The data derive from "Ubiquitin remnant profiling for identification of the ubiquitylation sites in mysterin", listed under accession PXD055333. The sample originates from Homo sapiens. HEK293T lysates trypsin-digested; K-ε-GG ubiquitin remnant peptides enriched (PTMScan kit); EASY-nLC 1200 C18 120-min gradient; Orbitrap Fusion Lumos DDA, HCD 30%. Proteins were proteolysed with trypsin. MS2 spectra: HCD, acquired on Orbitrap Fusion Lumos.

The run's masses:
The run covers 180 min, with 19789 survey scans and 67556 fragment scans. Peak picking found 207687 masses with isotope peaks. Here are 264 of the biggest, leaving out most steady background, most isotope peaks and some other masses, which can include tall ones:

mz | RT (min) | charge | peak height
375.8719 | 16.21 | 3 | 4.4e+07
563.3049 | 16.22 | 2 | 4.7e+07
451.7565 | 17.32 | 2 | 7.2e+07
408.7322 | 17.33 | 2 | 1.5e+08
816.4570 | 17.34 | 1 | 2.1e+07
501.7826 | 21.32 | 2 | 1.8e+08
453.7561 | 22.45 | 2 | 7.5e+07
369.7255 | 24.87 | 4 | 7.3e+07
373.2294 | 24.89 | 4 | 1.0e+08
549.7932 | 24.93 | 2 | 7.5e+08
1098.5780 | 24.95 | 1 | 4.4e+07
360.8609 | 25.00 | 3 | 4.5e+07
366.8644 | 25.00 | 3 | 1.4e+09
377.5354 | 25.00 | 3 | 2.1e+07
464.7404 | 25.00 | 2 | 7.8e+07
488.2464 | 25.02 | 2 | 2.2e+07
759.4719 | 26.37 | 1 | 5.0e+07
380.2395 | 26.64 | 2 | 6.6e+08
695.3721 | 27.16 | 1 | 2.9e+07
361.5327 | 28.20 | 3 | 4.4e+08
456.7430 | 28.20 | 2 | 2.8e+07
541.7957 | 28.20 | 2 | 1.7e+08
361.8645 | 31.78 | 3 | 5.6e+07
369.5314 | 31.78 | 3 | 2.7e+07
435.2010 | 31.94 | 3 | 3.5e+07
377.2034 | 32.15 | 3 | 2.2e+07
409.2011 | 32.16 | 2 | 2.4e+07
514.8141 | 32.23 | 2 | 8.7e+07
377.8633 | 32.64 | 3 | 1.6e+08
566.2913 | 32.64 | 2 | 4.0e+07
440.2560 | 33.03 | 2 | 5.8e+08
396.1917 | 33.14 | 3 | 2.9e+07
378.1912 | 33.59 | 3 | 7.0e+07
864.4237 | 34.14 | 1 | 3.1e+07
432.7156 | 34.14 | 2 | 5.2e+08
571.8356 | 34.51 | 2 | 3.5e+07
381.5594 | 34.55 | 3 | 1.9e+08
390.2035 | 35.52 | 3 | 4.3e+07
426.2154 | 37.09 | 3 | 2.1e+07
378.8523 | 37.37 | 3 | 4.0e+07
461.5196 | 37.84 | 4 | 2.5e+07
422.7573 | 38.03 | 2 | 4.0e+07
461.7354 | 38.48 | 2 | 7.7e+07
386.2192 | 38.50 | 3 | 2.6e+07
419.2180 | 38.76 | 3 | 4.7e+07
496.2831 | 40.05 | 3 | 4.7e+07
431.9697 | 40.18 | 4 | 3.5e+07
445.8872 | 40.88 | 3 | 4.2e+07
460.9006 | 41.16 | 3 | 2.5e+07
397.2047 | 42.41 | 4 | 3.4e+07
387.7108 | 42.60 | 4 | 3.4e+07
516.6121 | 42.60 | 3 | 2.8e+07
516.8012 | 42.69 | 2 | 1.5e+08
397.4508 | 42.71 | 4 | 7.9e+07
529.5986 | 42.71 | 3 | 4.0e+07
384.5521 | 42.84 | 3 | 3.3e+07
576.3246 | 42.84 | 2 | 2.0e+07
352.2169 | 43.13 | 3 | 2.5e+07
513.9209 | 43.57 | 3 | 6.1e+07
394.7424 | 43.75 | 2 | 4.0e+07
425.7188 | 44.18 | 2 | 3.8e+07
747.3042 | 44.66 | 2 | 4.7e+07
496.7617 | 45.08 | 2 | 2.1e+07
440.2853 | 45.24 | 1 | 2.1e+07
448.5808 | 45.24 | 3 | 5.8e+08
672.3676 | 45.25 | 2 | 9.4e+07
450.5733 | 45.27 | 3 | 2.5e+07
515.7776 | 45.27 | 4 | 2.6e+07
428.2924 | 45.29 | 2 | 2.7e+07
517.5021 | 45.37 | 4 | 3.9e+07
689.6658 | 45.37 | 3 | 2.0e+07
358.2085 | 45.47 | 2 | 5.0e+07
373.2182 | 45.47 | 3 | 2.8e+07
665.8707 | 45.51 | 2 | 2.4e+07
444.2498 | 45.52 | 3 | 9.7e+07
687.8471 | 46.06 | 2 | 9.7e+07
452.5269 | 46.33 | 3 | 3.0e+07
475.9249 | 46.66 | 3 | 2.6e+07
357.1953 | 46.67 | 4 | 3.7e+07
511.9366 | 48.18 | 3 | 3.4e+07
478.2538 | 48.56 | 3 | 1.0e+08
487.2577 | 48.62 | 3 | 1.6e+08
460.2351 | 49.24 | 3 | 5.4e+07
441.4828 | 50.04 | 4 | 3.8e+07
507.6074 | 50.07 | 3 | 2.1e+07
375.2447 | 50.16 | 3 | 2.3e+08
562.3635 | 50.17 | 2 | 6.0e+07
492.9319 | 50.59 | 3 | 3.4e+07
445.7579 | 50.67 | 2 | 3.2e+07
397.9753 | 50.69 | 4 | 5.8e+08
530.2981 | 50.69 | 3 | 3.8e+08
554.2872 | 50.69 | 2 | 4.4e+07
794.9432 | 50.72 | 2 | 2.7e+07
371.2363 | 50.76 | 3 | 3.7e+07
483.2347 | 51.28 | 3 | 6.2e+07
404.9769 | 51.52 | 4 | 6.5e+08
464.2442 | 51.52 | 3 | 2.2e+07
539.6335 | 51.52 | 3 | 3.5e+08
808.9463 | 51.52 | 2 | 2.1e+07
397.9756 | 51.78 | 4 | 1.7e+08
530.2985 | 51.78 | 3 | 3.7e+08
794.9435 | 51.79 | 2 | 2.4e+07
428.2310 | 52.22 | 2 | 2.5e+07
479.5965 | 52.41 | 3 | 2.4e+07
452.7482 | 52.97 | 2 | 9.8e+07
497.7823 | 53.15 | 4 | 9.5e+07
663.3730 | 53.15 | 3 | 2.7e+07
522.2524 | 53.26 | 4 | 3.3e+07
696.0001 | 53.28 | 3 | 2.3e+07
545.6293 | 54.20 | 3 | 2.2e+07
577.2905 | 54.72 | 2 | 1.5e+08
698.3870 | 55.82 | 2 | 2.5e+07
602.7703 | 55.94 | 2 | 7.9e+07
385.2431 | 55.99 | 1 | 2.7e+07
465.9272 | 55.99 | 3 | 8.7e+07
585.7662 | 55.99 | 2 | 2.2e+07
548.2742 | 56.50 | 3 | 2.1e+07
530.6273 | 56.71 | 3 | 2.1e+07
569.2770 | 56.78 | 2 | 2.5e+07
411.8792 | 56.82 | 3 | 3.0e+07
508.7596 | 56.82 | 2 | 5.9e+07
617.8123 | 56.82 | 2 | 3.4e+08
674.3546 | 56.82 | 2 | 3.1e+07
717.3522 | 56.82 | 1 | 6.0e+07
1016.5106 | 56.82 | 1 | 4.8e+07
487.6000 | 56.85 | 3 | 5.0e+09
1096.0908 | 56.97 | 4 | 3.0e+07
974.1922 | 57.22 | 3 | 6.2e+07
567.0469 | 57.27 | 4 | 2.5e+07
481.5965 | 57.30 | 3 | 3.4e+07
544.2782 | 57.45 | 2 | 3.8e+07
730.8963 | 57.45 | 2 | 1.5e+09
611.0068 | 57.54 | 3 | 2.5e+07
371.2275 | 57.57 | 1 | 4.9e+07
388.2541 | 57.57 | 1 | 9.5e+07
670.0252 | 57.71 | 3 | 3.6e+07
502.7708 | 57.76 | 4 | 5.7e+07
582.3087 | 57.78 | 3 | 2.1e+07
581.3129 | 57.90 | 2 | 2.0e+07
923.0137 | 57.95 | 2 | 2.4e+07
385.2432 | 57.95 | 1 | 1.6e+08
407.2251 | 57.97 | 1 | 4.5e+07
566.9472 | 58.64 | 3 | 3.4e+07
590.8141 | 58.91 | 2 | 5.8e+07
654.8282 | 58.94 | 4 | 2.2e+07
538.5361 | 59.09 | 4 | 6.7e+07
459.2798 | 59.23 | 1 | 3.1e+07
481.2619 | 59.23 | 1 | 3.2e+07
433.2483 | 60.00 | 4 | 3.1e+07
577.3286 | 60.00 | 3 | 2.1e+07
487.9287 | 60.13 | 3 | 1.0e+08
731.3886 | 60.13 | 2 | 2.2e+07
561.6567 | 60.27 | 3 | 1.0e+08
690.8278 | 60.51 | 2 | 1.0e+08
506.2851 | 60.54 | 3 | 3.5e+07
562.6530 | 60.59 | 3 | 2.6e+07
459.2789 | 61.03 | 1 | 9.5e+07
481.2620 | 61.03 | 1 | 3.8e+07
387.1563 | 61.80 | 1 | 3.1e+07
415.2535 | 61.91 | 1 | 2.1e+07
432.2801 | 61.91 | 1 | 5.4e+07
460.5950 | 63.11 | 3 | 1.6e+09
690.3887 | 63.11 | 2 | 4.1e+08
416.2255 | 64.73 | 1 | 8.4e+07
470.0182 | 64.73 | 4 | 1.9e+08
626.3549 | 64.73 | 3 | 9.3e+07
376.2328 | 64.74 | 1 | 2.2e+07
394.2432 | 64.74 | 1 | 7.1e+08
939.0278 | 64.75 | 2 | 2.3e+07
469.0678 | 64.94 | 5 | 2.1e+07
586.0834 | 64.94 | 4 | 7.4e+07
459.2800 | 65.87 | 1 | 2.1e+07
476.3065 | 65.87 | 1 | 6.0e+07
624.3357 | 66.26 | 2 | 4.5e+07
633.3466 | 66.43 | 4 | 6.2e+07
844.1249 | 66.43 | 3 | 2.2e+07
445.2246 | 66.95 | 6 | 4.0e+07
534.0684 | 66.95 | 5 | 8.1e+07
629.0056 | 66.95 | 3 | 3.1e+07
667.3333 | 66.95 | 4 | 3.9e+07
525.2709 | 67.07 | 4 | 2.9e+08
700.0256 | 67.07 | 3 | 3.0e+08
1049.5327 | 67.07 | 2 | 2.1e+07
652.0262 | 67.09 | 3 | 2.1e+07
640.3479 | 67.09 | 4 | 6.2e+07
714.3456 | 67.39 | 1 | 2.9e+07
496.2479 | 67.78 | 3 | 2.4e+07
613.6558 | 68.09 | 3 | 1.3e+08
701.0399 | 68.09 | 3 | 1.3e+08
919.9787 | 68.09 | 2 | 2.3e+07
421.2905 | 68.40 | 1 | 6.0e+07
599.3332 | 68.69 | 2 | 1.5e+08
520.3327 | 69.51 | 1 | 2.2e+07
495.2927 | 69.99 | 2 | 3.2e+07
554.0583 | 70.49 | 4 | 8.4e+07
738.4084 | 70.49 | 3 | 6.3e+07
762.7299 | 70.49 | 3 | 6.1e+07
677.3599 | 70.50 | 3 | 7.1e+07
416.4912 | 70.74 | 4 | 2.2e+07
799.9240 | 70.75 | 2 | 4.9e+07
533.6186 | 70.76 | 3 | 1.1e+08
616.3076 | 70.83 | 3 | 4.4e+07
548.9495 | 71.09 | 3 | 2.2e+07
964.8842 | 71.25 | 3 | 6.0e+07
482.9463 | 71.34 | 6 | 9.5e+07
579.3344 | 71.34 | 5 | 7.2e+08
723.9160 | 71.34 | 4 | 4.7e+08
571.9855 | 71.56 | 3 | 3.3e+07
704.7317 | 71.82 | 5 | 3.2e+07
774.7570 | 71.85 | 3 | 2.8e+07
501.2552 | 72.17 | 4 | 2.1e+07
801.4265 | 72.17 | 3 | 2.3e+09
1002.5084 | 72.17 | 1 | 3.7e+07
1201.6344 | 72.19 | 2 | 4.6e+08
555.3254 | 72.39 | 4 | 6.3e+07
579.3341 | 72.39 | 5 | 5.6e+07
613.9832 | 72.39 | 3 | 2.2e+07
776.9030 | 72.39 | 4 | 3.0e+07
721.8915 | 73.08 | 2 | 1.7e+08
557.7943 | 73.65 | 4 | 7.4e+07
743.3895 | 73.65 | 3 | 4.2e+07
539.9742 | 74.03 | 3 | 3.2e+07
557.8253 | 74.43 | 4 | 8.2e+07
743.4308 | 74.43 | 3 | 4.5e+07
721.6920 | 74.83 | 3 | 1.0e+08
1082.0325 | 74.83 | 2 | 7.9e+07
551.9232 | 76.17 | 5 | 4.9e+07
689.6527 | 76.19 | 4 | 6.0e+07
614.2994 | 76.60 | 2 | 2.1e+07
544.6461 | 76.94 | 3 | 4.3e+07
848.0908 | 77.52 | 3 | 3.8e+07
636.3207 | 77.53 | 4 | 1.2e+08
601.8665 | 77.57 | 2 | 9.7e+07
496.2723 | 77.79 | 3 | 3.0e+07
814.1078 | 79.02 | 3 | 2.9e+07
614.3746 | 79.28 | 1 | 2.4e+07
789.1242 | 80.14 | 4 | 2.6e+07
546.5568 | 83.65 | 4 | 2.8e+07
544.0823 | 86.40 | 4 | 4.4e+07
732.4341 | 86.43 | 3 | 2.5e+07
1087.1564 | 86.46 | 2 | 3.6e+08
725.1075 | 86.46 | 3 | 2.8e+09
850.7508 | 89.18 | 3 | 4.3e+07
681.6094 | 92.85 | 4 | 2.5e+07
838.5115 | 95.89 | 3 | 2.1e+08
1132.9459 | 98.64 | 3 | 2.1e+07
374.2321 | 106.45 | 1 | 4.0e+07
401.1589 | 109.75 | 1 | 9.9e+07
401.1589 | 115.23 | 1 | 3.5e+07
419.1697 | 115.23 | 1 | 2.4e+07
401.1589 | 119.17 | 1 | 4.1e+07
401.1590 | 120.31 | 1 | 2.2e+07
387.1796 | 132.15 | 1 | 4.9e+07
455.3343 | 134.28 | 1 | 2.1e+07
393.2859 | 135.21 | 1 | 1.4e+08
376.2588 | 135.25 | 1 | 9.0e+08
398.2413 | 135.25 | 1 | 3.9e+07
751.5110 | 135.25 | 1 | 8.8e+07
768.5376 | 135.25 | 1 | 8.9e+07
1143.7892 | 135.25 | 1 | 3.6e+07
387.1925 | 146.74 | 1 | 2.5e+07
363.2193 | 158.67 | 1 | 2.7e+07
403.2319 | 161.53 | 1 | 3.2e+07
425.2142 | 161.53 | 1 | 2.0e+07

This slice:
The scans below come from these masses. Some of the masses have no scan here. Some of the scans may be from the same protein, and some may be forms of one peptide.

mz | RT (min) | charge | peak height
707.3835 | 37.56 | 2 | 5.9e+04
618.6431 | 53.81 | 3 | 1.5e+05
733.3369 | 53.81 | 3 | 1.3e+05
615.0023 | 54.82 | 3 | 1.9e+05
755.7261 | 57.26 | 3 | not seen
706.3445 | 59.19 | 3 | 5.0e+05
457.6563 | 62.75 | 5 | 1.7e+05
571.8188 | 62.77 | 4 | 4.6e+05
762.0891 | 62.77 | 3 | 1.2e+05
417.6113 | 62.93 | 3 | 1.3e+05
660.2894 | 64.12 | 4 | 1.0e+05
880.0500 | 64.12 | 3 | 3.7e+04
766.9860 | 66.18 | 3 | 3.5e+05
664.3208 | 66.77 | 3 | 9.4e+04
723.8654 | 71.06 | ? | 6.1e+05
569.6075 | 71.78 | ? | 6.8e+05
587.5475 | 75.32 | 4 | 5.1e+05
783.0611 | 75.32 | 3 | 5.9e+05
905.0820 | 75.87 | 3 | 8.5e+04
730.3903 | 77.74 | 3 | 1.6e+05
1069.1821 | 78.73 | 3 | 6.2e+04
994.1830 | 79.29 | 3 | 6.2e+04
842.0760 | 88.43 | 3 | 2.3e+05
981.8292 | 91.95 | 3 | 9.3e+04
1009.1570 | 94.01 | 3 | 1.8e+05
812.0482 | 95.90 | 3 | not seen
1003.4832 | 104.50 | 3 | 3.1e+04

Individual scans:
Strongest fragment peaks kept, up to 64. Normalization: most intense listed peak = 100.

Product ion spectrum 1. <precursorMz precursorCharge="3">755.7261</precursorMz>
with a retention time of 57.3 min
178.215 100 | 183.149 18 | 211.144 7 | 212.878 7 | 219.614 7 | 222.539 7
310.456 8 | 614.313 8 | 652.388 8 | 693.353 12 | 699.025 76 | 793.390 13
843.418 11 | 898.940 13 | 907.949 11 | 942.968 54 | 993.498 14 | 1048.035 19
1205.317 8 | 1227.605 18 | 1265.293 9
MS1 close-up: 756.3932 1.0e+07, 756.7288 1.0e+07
Peaks accounted for: 793.390 (y7); 993.498 (y9 +SL); 1227.605 (y11 +PH); 614.313 (y11²⁺); 843.418 (y14²⁺ +K(gg)SE); 942.968 (y16²⁺ +AQ); 1048.035 (y18²⁺ +PI); 699.025 (y18³⁺); 898.940 (y15-NH3²⁺)
Proposed sequence: AVPIAQK(gg)SEPHSLSSEALMR (prob. 90%)

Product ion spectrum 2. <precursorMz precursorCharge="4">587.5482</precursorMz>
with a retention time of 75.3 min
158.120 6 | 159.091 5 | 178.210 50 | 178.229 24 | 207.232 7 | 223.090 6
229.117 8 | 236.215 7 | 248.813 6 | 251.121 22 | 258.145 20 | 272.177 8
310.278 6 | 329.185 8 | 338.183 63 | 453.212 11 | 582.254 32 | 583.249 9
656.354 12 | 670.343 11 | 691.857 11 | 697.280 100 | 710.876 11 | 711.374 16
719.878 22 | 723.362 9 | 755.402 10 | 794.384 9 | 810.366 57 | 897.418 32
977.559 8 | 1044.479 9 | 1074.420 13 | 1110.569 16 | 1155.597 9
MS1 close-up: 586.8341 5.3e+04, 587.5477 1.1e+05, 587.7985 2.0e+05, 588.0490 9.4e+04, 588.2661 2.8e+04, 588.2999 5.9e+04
Peaks accounted for: 338.183 (y2 +YR); 453.212 (y3 +D); 582.254 (y4 +E); 697.280 (y5 +D); 810.366 (y6 +I); 258.145 (b3 +SGL); 329.185 (b4 +A); 719.878 (b14²⁺); 710.876 (b14-H2O²⁺); 229.117 (int ID); 711.374 (b14-H2O²⁺+i)
Proposed sequence: SGLAAK(gg)HFIDVGAGVIDEDYR (prob. 90%)

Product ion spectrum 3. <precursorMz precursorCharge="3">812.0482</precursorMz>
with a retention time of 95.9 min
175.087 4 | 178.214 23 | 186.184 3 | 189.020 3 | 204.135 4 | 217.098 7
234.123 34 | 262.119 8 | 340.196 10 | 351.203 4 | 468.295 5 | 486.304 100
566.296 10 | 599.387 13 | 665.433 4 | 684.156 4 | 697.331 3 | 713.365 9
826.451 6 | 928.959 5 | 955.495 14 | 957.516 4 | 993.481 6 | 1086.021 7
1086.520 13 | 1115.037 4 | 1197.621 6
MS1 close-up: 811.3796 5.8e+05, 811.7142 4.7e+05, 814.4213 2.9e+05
Peaks accounted for: no assignments
Proposed sequence: unassigned

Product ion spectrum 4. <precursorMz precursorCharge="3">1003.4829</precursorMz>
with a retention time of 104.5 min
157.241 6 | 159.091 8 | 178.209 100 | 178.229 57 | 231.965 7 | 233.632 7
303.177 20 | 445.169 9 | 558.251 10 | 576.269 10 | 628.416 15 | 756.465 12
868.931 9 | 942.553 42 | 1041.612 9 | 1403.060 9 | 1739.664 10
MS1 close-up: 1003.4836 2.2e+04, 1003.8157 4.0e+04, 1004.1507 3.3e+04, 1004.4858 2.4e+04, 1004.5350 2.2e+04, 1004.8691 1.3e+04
Peaks accounted for: 303.177 (y3 +GAR); 628.416 (y6 +VII); 756.465 (y7 +Q); 942.553 (y8 +W); 1041.612 (y9 +V); 576.269 (b5); 445.169 (b4-H2O); 558.251 (b5-H2O); 159.091 (W immonium)
Proposed sequence: (pyro)-QYTSLLGK(gg)M(ox)NSEEEDEVWQVIIGAR (prob. 90%)

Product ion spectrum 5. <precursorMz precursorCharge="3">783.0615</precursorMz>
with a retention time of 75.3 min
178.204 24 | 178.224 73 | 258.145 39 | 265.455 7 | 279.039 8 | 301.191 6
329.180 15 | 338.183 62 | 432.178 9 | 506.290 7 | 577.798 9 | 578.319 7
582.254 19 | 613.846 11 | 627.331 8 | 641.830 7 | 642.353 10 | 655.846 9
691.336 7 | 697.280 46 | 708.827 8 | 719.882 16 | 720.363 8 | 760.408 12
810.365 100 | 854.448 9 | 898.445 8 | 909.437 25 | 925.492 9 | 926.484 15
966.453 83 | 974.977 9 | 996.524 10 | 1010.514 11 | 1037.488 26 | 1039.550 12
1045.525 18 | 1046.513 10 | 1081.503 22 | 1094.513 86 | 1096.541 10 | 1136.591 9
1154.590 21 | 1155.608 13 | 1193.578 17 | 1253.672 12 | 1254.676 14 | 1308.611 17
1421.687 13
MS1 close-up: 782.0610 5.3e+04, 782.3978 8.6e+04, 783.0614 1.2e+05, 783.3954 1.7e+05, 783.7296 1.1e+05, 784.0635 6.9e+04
The same neutral mass as scan 2, in a different charge state and at about the same time. Recurring here: that scan's b3, b4, b14²⁺, y2, y4, y5 and y6.
Peaks accounted for: 338.183 (y2 +YR); 582.254 (y4 +ED); 697.280 (y5 +D); 810.365 (y6 +I); 909.437 (y7 +V); 966.453 (y8 +G); 1037.488 (y9 +A); 1094.513 (y10 +G); 1193.578 (y11 +V); 1308.611 (y12 +D); 1421.687 (y13 +I); 1045.525 (y18²⁺); 258.145 (b3 +SGL); 329.180 (b4 +A); 642.353 (b6 +AK(gg)); 926.484 (b8 +HF); 1039.550 (b9 +I); 1154.590 (b10 +D); 577.798 (b10²⁺); 1253.672 (b11 +V); 627.331 (b11²⁺); 655.846 (b12²⁺ +G); 719.882 (b14²⁺ +AG); 1136.591 (b10-H2O); 760.408 (b15-H2O²⁺); 1254.676 (b11+i)
Proposed sequence: SGLAAK(gg)HFIDVGAGVIDEDYR (prob. 99%)

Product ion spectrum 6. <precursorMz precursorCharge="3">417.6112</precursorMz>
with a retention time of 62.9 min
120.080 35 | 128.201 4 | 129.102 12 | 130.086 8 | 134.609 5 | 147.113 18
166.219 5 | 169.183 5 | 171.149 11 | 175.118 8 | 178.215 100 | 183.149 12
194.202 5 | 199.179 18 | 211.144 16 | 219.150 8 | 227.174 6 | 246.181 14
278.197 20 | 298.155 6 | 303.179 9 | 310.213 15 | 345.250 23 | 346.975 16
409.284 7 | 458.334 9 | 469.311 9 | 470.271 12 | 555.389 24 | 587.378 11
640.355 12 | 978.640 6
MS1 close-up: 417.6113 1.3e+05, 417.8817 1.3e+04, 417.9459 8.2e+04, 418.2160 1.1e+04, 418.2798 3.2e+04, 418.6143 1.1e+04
Peaks accounted for: 147.113 (y1 +K); 246.181 (y2 +V); 345.250 (y3 +V); 458.334 (y4 +I); 555.389 (y5 +P); 278.197 (y5²⁺); 227.174 (b2 +LI); 469.311 (b3 +K(gg)); 129.102 (y1-H2O); 130.086 (y1-NH3); 199.179 (a2); 310.213 (int PIV); 470.271 (int K(gg)LN)
Proposed sequence: LIK(gg)LNPIVVK (prob. 99%)

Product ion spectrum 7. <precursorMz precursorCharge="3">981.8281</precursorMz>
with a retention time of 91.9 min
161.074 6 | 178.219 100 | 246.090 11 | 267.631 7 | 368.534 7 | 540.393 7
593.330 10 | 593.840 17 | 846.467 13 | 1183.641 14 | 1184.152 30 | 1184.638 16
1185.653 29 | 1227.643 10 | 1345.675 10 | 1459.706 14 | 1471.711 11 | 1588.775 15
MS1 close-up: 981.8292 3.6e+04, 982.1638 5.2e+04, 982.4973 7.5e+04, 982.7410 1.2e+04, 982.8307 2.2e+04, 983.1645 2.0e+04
Peaks accounted for: 846.467 (y8); 1185.653 (y10 +PK(gg)); 593.330 (y10²⁺); 1345.675 (y11 +C(cam)); 1459.706 (y12 +N); 1588.775 (y13 +E); 1183.641 (y20²⁺); 246.090 (b3 +GMG); 161.074 (a2); 1184.152 (y20²⁺+i)
Proposed sequence: GMGMNSPELLLLVENC(cam)PK(gg)GAETLVTR (prob. 90%)

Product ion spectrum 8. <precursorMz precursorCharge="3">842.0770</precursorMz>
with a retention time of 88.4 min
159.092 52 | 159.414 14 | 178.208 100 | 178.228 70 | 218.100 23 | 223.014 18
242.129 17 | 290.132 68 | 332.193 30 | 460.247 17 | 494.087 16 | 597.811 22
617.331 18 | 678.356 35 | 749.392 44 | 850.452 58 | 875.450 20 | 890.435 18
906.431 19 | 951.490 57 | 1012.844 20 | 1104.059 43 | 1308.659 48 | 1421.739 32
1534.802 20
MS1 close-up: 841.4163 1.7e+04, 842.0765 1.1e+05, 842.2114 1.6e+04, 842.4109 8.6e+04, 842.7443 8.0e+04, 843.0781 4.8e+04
Peaks accounted for: 332.193 (y3 +QGK); 460.247 (y4 +Q); 678.356 (y6 +AF); 749.392 (y7 +A); 850.452 (y8 +T); 951.490 (y9 +T); 1308.659 (y11 +DK(gg)); 1421.739 (y12 +I); 1534.802 (y13 +L); 875.450 (y15²⁺ +QS); 1104.059 (y19²⁺); 290.132 (a2); 159.092 (W immonium)
Proposed sequence: WMEEQAQSLIDK(gg)TTAAFQQGK (prob. 99%)

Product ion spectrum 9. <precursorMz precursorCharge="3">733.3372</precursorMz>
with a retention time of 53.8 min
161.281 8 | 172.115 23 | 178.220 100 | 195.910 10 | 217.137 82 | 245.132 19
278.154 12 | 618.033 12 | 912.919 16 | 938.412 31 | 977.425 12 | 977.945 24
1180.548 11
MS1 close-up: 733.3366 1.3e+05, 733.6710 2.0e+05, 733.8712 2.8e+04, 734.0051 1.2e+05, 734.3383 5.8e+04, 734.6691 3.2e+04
Peaks accounted for: 278.154 (y2 +MK); 938.412 (y8); 1180.548 (y9 +K(gg)); 912.919 (y15²⁺); 977.425 (y16²⁺ +E); 245.132 (b2 +MI); 217.137 (a2)
Proposed sequence: MIESVTDNQK(gg)STEEVDMK (prob. 90%)

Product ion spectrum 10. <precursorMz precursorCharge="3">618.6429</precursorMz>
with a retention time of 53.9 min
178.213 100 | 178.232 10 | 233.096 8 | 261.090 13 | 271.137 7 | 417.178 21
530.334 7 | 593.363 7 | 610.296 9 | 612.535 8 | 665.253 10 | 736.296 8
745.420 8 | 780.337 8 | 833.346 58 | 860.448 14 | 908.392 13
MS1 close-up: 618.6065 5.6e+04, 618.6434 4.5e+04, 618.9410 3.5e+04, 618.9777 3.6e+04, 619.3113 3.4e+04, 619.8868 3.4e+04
Peaks accounted for: 530.334 (y4); 745.420 (y6 +SQ); 860.448 (y7 +D); 610.296 (b4)
Proposed sequence: FK(gg)GYQQQDSQELLR (prob. 90%)

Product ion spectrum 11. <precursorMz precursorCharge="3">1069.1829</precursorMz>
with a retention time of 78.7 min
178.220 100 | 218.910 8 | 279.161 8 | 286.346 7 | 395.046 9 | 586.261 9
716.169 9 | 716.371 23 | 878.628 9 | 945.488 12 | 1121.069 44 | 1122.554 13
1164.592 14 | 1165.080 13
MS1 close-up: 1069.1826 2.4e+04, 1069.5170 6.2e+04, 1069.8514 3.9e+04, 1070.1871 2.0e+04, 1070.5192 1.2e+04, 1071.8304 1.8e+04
Peaks accounted for: 716.371 (y5); 1121.069 (y20²⁺); 1164.592 (y21²⁺ +S)
Proposed sequence: NASGQSWFSPPASPFGQSSVQTIQPK(gg)RDS (prob. 60%); else other (prob. 40%)

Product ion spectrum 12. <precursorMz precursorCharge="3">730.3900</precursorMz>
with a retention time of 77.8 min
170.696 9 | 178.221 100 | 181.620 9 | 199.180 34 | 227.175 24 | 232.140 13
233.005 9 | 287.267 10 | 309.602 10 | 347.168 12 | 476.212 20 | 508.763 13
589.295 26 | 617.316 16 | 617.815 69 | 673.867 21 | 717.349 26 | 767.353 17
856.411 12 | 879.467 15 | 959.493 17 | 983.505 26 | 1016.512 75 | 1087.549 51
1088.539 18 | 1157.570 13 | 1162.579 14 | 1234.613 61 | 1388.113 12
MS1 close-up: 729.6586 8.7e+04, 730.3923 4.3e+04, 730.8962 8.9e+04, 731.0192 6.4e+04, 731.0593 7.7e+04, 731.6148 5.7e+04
Peaks accounted for: no assignments
Proposed sequence: unidentified

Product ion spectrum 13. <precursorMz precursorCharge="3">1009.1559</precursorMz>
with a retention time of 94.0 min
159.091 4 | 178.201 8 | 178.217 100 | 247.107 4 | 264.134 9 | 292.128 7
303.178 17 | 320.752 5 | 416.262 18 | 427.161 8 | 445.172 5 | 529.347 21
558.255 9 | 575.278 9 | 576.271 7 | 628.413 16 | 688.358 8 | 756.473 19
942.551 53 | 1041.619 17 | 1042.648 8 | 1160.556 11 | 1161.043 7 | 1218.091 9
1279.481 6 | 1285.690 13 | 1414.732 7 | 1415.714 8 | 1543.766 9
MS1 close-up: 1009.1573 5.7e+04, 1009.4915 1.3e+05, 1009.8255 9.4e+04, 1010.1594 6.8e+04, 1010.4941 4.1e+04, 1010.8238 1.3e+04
Compared with scan 4, the neutral mass is about 17.02 Da heavier. The peaks in common include that scan's y3, y6, y7, y8 and y9.
Peaks accounted for: 303.178 (y3 +GAR); 416.262 (y4 +I); 529.347 (y5 +I); 628.413 (y6 +V); 756.473 (y7 +Q); 942.551 (y8 +W); 1041.619 (y9 +V); 1285.690 (y11 +DE); 1414.732 (y12 +E); 1543.766 (y13 +E); 1160.556 (y19²⁺); 292.128 (b2 +QY); 575.278 (b5-H2O); 576.271 (b5-NH3); 264.134 (a2); 159.091 (W immonium)
Proposed sequence: QYTSLLGK(gg)M(ox)NSEEEDEVWQVIIGAR (prob. 99%)

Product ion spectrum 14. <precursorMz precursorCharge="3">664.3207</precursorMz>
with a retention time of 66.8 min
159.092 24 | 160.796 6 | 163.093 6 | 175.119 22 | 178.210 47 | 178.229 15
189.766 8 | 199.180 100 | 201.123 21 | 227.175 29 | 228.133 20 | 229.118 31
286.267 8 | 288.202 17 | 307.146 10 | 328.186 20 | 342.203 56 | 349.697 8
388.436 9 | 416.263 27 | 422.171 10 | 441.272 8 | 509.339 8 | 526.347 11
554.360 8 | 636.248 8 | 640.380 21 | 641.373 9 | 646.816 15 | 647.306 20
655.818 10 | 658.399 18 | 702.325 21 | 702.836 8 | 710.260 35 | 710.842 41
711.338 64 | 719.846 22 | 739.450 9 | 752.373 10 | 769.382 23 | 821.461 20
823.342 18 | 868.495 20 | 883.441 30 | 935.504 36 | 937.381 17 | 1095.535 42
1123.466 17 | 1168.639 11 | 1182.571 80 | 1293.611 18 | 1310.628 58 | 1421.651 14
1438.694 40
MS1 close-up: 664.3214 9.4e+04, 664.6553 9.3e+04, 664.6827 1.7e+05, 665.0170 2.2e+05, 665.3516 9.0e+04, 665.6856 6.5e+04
Peaks accounted for: 307.146 (y2 +C(cam)K); 422.171 (y3 +D); 710.260 (y5 +C(cam)Q); 823.342 (y6 +I); 937.381 (y7 +N); 1123.466 (y8 +W); 640.380 (b5); 739.450 (b6 +V); 868.495 (b7 +E); 159.092 (W immonium)
Proposed sequence: K(gg)ALVNVEWNIC(cam)QDC(cam)K (prob. 90%)

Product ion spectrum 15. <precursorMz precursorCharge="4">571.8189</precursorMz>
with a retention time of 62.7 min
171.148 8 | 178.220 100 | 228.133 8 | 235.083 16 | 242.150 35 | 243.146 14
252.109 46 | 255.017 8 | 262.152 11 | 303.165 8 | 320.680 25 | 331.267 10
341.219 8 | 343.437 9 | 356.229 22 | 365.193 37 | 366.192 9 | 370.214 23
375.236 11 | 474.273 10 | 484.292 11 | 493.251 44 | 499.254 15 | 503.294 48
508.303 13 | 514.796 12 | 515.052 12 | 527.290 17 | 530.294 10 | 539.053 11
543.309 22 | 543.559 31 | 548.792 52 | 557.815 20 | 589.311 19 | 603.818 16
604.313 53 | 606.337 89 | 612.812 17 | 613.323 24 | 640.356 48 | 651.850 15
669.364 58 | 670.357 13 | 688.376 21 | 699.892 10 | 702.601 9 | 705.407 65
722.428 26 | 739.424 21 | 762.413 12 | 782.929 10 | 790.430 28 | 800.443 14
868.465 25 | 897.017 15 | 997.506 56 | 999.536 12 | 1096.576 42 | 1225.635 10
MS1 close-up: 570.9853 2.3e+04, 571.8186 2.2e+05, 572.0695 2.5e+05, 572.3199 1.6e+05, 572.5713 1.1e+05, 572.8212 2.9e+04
Peaks accounted for: 262.152 (y2 +SR); 375.236 (y3 +L); 503.294 (y4 +Q); 640.356 (y5 +H); 320.680 (y5²⁺); 739.424 (y6 +V); 370.214 (y6²⁺); 868.465 (y7 +E); 997.506 (y8 +E); 499.254 (y8²⁺); 1096.576 (y9 +V); 548.792 (y9²⁺); 366.192 (y9³⁺); 669.364 (y11²⁺ +LQ); 790.430 (y12²⁺ +K(gg)); 527.290 (y12³⁺); 543.309 (y17⁴⁺); 252.109 (b2 +NH); 365.193 (b3 +I); 493.251 (b4 +Q); 606.337 (b5 +L); 705.407 (b6 +V); 474.273 (b7²⁺ +K(gg)); 243.146 (y4-H2O²⁺); 603.818 (y10-H2O²⁺); 604.313 (y10-NH3²⁺); 235.083 (b2-NH3); 589.311 (b5-NH3); 688.376 (b6-NH3); 699.892 (b11-H2O²⁺); 228.133 (int QV); 242.150 (int IQ); 341.219 (int QLV); 356.229 (int K(gg)L); 543.559 (y17⁴⁺+i)
Proposed sequence: NHIQLVK(gg)LQVEEVHQLSR (prob. 99%)

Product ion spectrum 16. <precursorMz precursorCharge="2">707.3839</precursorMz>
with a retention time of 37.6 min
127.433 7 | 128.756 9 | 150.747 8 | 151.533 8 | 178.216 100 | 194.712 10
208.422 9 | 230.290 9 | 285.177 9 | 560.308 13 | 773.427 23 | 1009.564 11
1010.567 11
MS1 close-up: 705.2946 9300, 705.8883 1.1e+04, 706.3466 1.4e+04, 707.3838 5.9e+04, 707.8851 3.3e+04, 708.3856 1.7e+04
Peaks accounted for: 773.427 (y5); 1009.564 (y7 +HV); 560.308 (y8-H2O²⁺); 1010.567 (y7+i)
Proposed sequence: IYQHVINK(gg)ER (prob. 60%); else other (prob. 40%)

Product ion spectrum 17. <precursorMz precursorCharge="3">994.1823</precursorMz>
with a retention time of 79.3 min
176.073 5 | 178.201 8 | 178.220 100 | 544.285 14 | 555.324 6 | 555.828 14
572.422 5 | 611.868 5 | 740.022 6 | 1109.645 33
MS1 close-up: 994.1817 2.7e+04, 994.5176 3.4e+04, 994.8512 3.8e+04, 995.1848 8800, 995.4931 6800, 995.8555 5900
Peaks accounted for: no assignments
Proposed sequence: no peptide assigned

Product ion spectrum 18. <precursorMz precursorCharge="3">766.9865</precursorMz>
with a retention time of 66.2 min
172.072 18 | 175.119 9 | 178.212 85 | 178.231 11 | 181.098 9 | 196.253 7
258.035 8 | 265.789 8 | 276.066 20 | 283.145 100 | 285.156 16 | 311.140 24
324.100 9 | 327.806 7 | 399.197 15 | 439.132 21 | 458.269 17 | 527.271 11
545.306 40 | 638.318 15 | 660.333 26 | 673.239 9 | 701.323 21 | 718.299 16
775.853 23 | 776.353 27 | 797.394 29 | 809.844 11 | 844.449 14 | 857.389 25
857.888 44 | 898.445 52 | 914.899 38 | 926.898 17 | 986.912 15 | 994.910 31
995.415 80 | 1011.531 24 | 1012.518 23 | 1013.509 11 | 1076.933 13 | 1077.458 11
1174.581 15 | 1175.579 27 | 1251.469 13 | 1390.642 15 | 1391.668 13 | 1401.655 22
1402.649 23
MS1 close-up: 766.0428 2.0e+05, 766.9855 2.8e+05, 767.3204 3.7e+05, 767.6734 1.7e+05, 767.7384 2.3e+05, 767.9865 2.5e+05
Peaks accounted for: 175.119 (y1 +R); 458.269 (y4 +PSV); 545.306 (y5 +S); 660.333 (y6 +D); 797.394 (y7 +H); 399.197 (y7²⁺); 898.445 (y8 +T); 1011.531 (y9 +L); 1174.581 (y10 +Y); 638.318 (y11²⁺ +T); 1390.642 (y12 +D); 775.853 (y13²⁺ +C(cam)); 857.389 (y14²⁺ +Y); 914.899 (y15²⁺ +D); 994.910 (y16²⁺ +C(cam)); 311.140 (b2 +FY); 283.145 (a2); 276.066 (int C(cam)D); 324.100 (int YC(cam)); 439.132 (int YC(cam)D); 776.353 (y13²⁺+i); 857.888 (y14²⁺+i)
Proposed sequence: FYC(cam)DYC(cam)DTYLTHDSPSVR (prob. 99%)

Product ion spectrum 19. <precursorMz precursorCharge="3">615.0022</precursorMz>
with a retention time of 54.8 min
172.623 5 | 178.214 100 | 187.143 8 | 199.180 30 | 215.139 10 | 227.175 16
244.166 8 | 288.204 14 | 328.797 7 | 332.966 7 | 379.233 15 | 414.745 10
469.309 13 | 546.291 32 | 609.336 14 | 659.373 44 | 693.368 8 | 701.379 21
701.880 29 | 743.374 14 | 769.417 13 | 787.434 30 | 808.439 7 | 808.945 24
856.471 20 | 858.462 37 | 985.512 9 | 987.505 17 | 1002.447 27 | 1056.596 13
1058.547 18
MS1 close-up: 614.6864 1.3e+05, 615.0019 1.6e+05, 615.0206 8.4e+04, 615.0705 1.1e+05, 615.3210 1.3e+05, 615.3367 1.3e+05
Peaks accounted for: 288.204 (y2 +LR); 546.291 (y4 +EE); 659.373 (y5 +I); 787.434 (y6 +Q); 858.462 (y7 +A); 987.505 (y8 +E); 1058.547 (y9 +A); 985.512 (b8); 769.417 (y6-H2O); 609.336 (p-NH3³⁺)
Proposed sequence: K(gg)AETKLAEAQIEELR (prob. 60%); else KAETK(gg)LAEAQIEELR (prob. 40%)

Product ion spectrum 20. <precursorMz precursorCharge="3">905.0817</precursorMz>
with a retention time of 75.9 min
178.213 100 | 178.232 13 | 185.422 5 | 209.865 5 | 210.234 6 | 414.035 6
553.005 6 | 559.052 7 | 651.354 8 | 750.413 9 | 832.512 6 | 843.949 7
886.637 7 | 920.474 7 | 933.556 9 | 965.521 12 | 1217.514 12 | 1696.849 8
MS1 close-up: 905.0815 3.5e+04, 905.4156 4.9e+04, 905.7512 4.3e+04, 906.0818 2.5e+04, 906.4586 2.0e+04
Peaks accounted for: 651.354 (y4); 750.413 (y5 +V); 965.521 (y7 +NT); 1217.514 (b11)
Proposed sequence: GSEHLNSYEAEWDMVNTVSFK(gg)R (prob. 60%); else other (prob. 40%)

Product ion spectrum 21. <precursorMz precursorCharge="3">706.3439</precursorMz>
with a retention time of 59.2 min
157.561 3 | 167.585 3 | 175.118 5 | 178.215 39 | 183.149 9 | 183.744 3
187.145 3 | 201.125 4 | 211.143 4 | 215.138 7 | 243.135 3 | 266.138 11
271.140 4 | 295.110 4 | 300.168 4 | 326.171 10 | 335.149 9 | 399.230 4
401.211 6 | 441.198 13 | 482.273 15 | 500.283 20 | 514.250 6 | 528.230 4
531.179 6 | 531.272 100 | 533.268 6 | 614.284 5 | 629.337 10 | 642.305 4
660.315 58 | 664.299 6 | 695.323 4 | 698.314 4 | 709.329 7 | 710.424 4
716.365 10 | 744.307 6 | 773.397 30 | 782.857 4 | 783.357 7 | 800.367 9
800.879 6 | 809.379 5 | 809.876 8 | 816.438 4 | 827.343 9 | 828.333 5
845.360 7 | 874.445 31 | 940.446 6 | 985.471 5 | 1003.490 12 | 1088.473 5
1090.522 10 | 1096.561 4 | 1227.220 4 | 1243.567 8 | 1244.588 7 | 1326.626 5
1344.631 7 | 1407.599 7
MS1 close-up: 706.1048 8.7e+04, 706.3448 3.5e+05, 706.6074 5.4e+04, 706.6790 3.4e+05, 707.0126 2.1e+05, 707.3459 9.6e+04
Peaks accounted for: 175.118 (y1 +R); 335.149 (y2 +C(cam)); 531.272 (y4 +PV); 266.138 (y4²⁺); 660.315 (y5 +E); 773.397 (y6 +L); 874.445 (y7 +T); 1003.490 (y8 +E); 1090.522 (y9 +S); 1407.599 (y12 +DDS); 809.379 (y14²⁺ +PI); 300.168 (b2 +GK(gg)); 401.211 (b3 +T); 500.283 (b4 +V); 710.424 (b6 +PI); 514.250 (b9²⁺ +DDS); 1243.567 (b11 +SE); 1344.631 (b12 +T); 642.305 (y5-H2O); 985.471 (y8-H2O); 800.367 (y14-H2O²⁺); 482.273 (b4-H2O); 1326.626 (b12-H2O); 664.299 (b12-NH3²⁺); 183.149 (int PI-CO); 187.145 (int TL-CO); 201.125 (int TV); 211.143 (int PI); 215.138 (int TL); 243.135 (int LE); 326.171 (int PID); 441.198 (int PIDD); 528.230 (int PIDDS); 809.876 (y14²⁺+i)
Proposed sequence: GK(gg)TVPIDDSSETLEPVC(cam)R (prob. 99%)

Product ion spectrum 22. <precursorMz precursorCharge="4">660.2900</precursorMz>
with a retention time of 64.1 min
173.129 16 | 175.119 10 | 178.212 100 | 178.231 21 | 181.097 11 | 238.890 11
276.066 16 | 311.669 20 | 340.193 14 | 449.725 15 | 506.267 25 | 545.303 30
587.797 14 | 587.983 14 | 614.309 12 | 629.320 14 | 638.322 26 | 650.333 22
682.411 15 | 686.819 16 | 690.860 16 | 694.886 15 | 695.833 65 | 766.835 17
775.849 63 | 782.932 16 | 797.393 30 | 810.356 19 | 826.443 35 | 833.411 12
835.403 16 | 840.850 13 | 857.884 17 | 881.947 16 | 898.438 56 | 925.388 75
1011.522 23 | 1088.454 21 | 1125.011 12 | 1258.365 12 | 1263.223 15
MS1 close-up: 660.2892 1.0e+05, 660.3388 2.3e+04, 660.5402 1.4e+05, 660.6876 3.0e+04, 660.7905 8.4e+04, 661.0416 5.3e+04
Against scan 18, this peptide measures about 339.19 Da heavier. The peaks in common include that scan's y1, y5, y7, y8, y9, y11²⁺ and y13²⁺. Shifted by that mass: scan 18's b2 to 650.333 (b4 here).
Peaks accounted for: 175.119 (y1 +R); 545.303 (y5); 797.393 (y7 +HD); 898.438 (y8 +T); 449.725 (y8²⁺); 1011.522 (y9 +L); 506.267 (y9²⁺); 587.797 (y10²⁺ +Y); 638.322 (y11²⁺ +T); 695.833 (y12²⁺ +D); 775.849 (y13²⁺ +C(cam)); 340.193 (b2 +PK(gg)); 650.333 (b4 +FY); 810.356 (b5 +C(cam)); 925.388 (b6 +D); 1088.454 (b7 +Y); 629.320 (y11-H2O²⁺); 686.819 (y12-H2O²⁺); 766.835 (y13-H2O²⁺); 276.066 (int C(cam)D)
Proposed sequence: PK(gg)FYC(cam)DYC(cam)DTYLTHDSPSVR (prob. 99%)

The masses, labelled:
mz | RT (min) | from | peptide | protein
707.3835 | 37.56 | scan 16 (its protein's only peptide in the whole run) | IYQHVINK(gg)ER (uncertain) | CTPS2, if the peptide is right (rests on one peptide)
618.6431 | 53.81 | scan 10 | FK(gg)GYQQQDSQELLR | USP16
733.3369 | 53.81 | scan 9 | MIESVTDNQK(gg)STEEVDMK | USP16
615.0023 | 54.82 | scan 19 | K(gg)AETKLAEAQIEELR (site uncertain) | DIABLO
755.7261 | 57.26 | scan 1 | AVPIAQK(gg)SEPHSLSSEALMR | DIABLO
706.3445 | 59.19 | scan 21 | GK(gg)TVPIDDSSETLEPVC(cam)R | USP16
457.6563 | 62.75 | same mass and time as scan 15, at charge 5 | NHIQLVK(gg)LQVEEVHQLSR | DIABLO
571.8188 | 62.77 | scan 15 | NHIQLVK(gg)LQVEEVHQLSR | DIABLO
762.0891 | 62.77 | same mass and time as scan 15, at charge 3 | NHIQLVK(gg)LQVEEVHQLSR | DIABLO
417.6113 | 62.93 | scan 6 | LIK(gg)LNPIVVK | SYMPK
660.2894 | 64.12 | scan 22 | PK(gg)FYC(cam)DYC(cam)DTYLTHDSPSVR | SNRPC
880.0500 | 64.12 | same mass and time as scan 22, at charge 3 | PK(gg)FYC(cam)DYC(cam)DTYLTHDSPSVR | SNRPC
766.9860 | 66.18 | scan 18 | FYC(cam)DYC(cam)DTYLTHDSPSVR | SNRPC
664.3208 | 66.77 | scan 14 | K(gg)ALVNVEWNIC(cam)QDC(cam)K | USP16
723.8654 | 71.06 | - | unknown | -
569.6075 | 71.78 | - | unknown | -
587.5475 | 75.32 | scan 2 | SGLAAK(gg)HFIDVGAGVIDEDYR | DUT
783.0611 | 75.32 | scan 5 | SGLAAK(gg)HFIDVGAGVIDEDYR | DUT
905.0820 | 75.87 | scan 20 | GSEHLNSYEAEWDMVNTVSFK(gg)R (uncertain) | TBC1D15, if the peptide is right
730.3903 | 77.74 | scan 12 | unknown | -
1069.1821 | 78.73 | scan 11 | NASGQSWFSPPASPFGQSSVQTIQPK(gg)RDS (uncertain) | NRSN2, if the peptide is right
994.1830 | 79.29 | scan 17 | unknown | -
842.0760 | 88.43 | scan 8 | WMEEQAQSLIDK(gg)TTAAFQQGK | SNRPC
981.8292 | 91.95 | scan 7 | GMGMNSPELLLLVENC(cam)PK(gg)GAETLVTR | SYMPK
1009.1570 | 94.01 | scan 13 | QYTSLLGK(gg)M(ox)NSEEEDEVWQVIIGAR | DIABLO
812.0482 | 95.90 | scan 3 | unknown | -
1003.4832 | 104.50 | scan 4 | (pyro)-QYTSLLGK(gg)M(ox)NSEEEDEVWQVIIGAR | DIABLO

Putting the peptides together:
- Scans 1, 4, 13, 15 and 19: 4 peptides of Diablo IAP-binding mitochondrial protein (DIABLO, Q9NR28). These scans cover residues 56-75, 116-140 and 185-217 of its 239 residues.
- Scans 6 and 7: 2 peptides of Symplekin (SYMPK, Q92797). These scans cover residues 833-858 and 910-919 of its 1274 residues.
- Scans 8, 18 and 22: 3 peptides of U1 small nuclear ribonucleoprotein C (SNRPC, P09234). These scans cover residues 2-21 and 41-61 of its 159 residues.
- Scans 9, 10, 14 and 21: 4 peptides of Ubiquitin carboxyl-terminal hydrolase 16 (USP16, Q9Y5T5). These scans cover residues 8-25, 38-52, 292-305 and 521-538 of its 823 residues.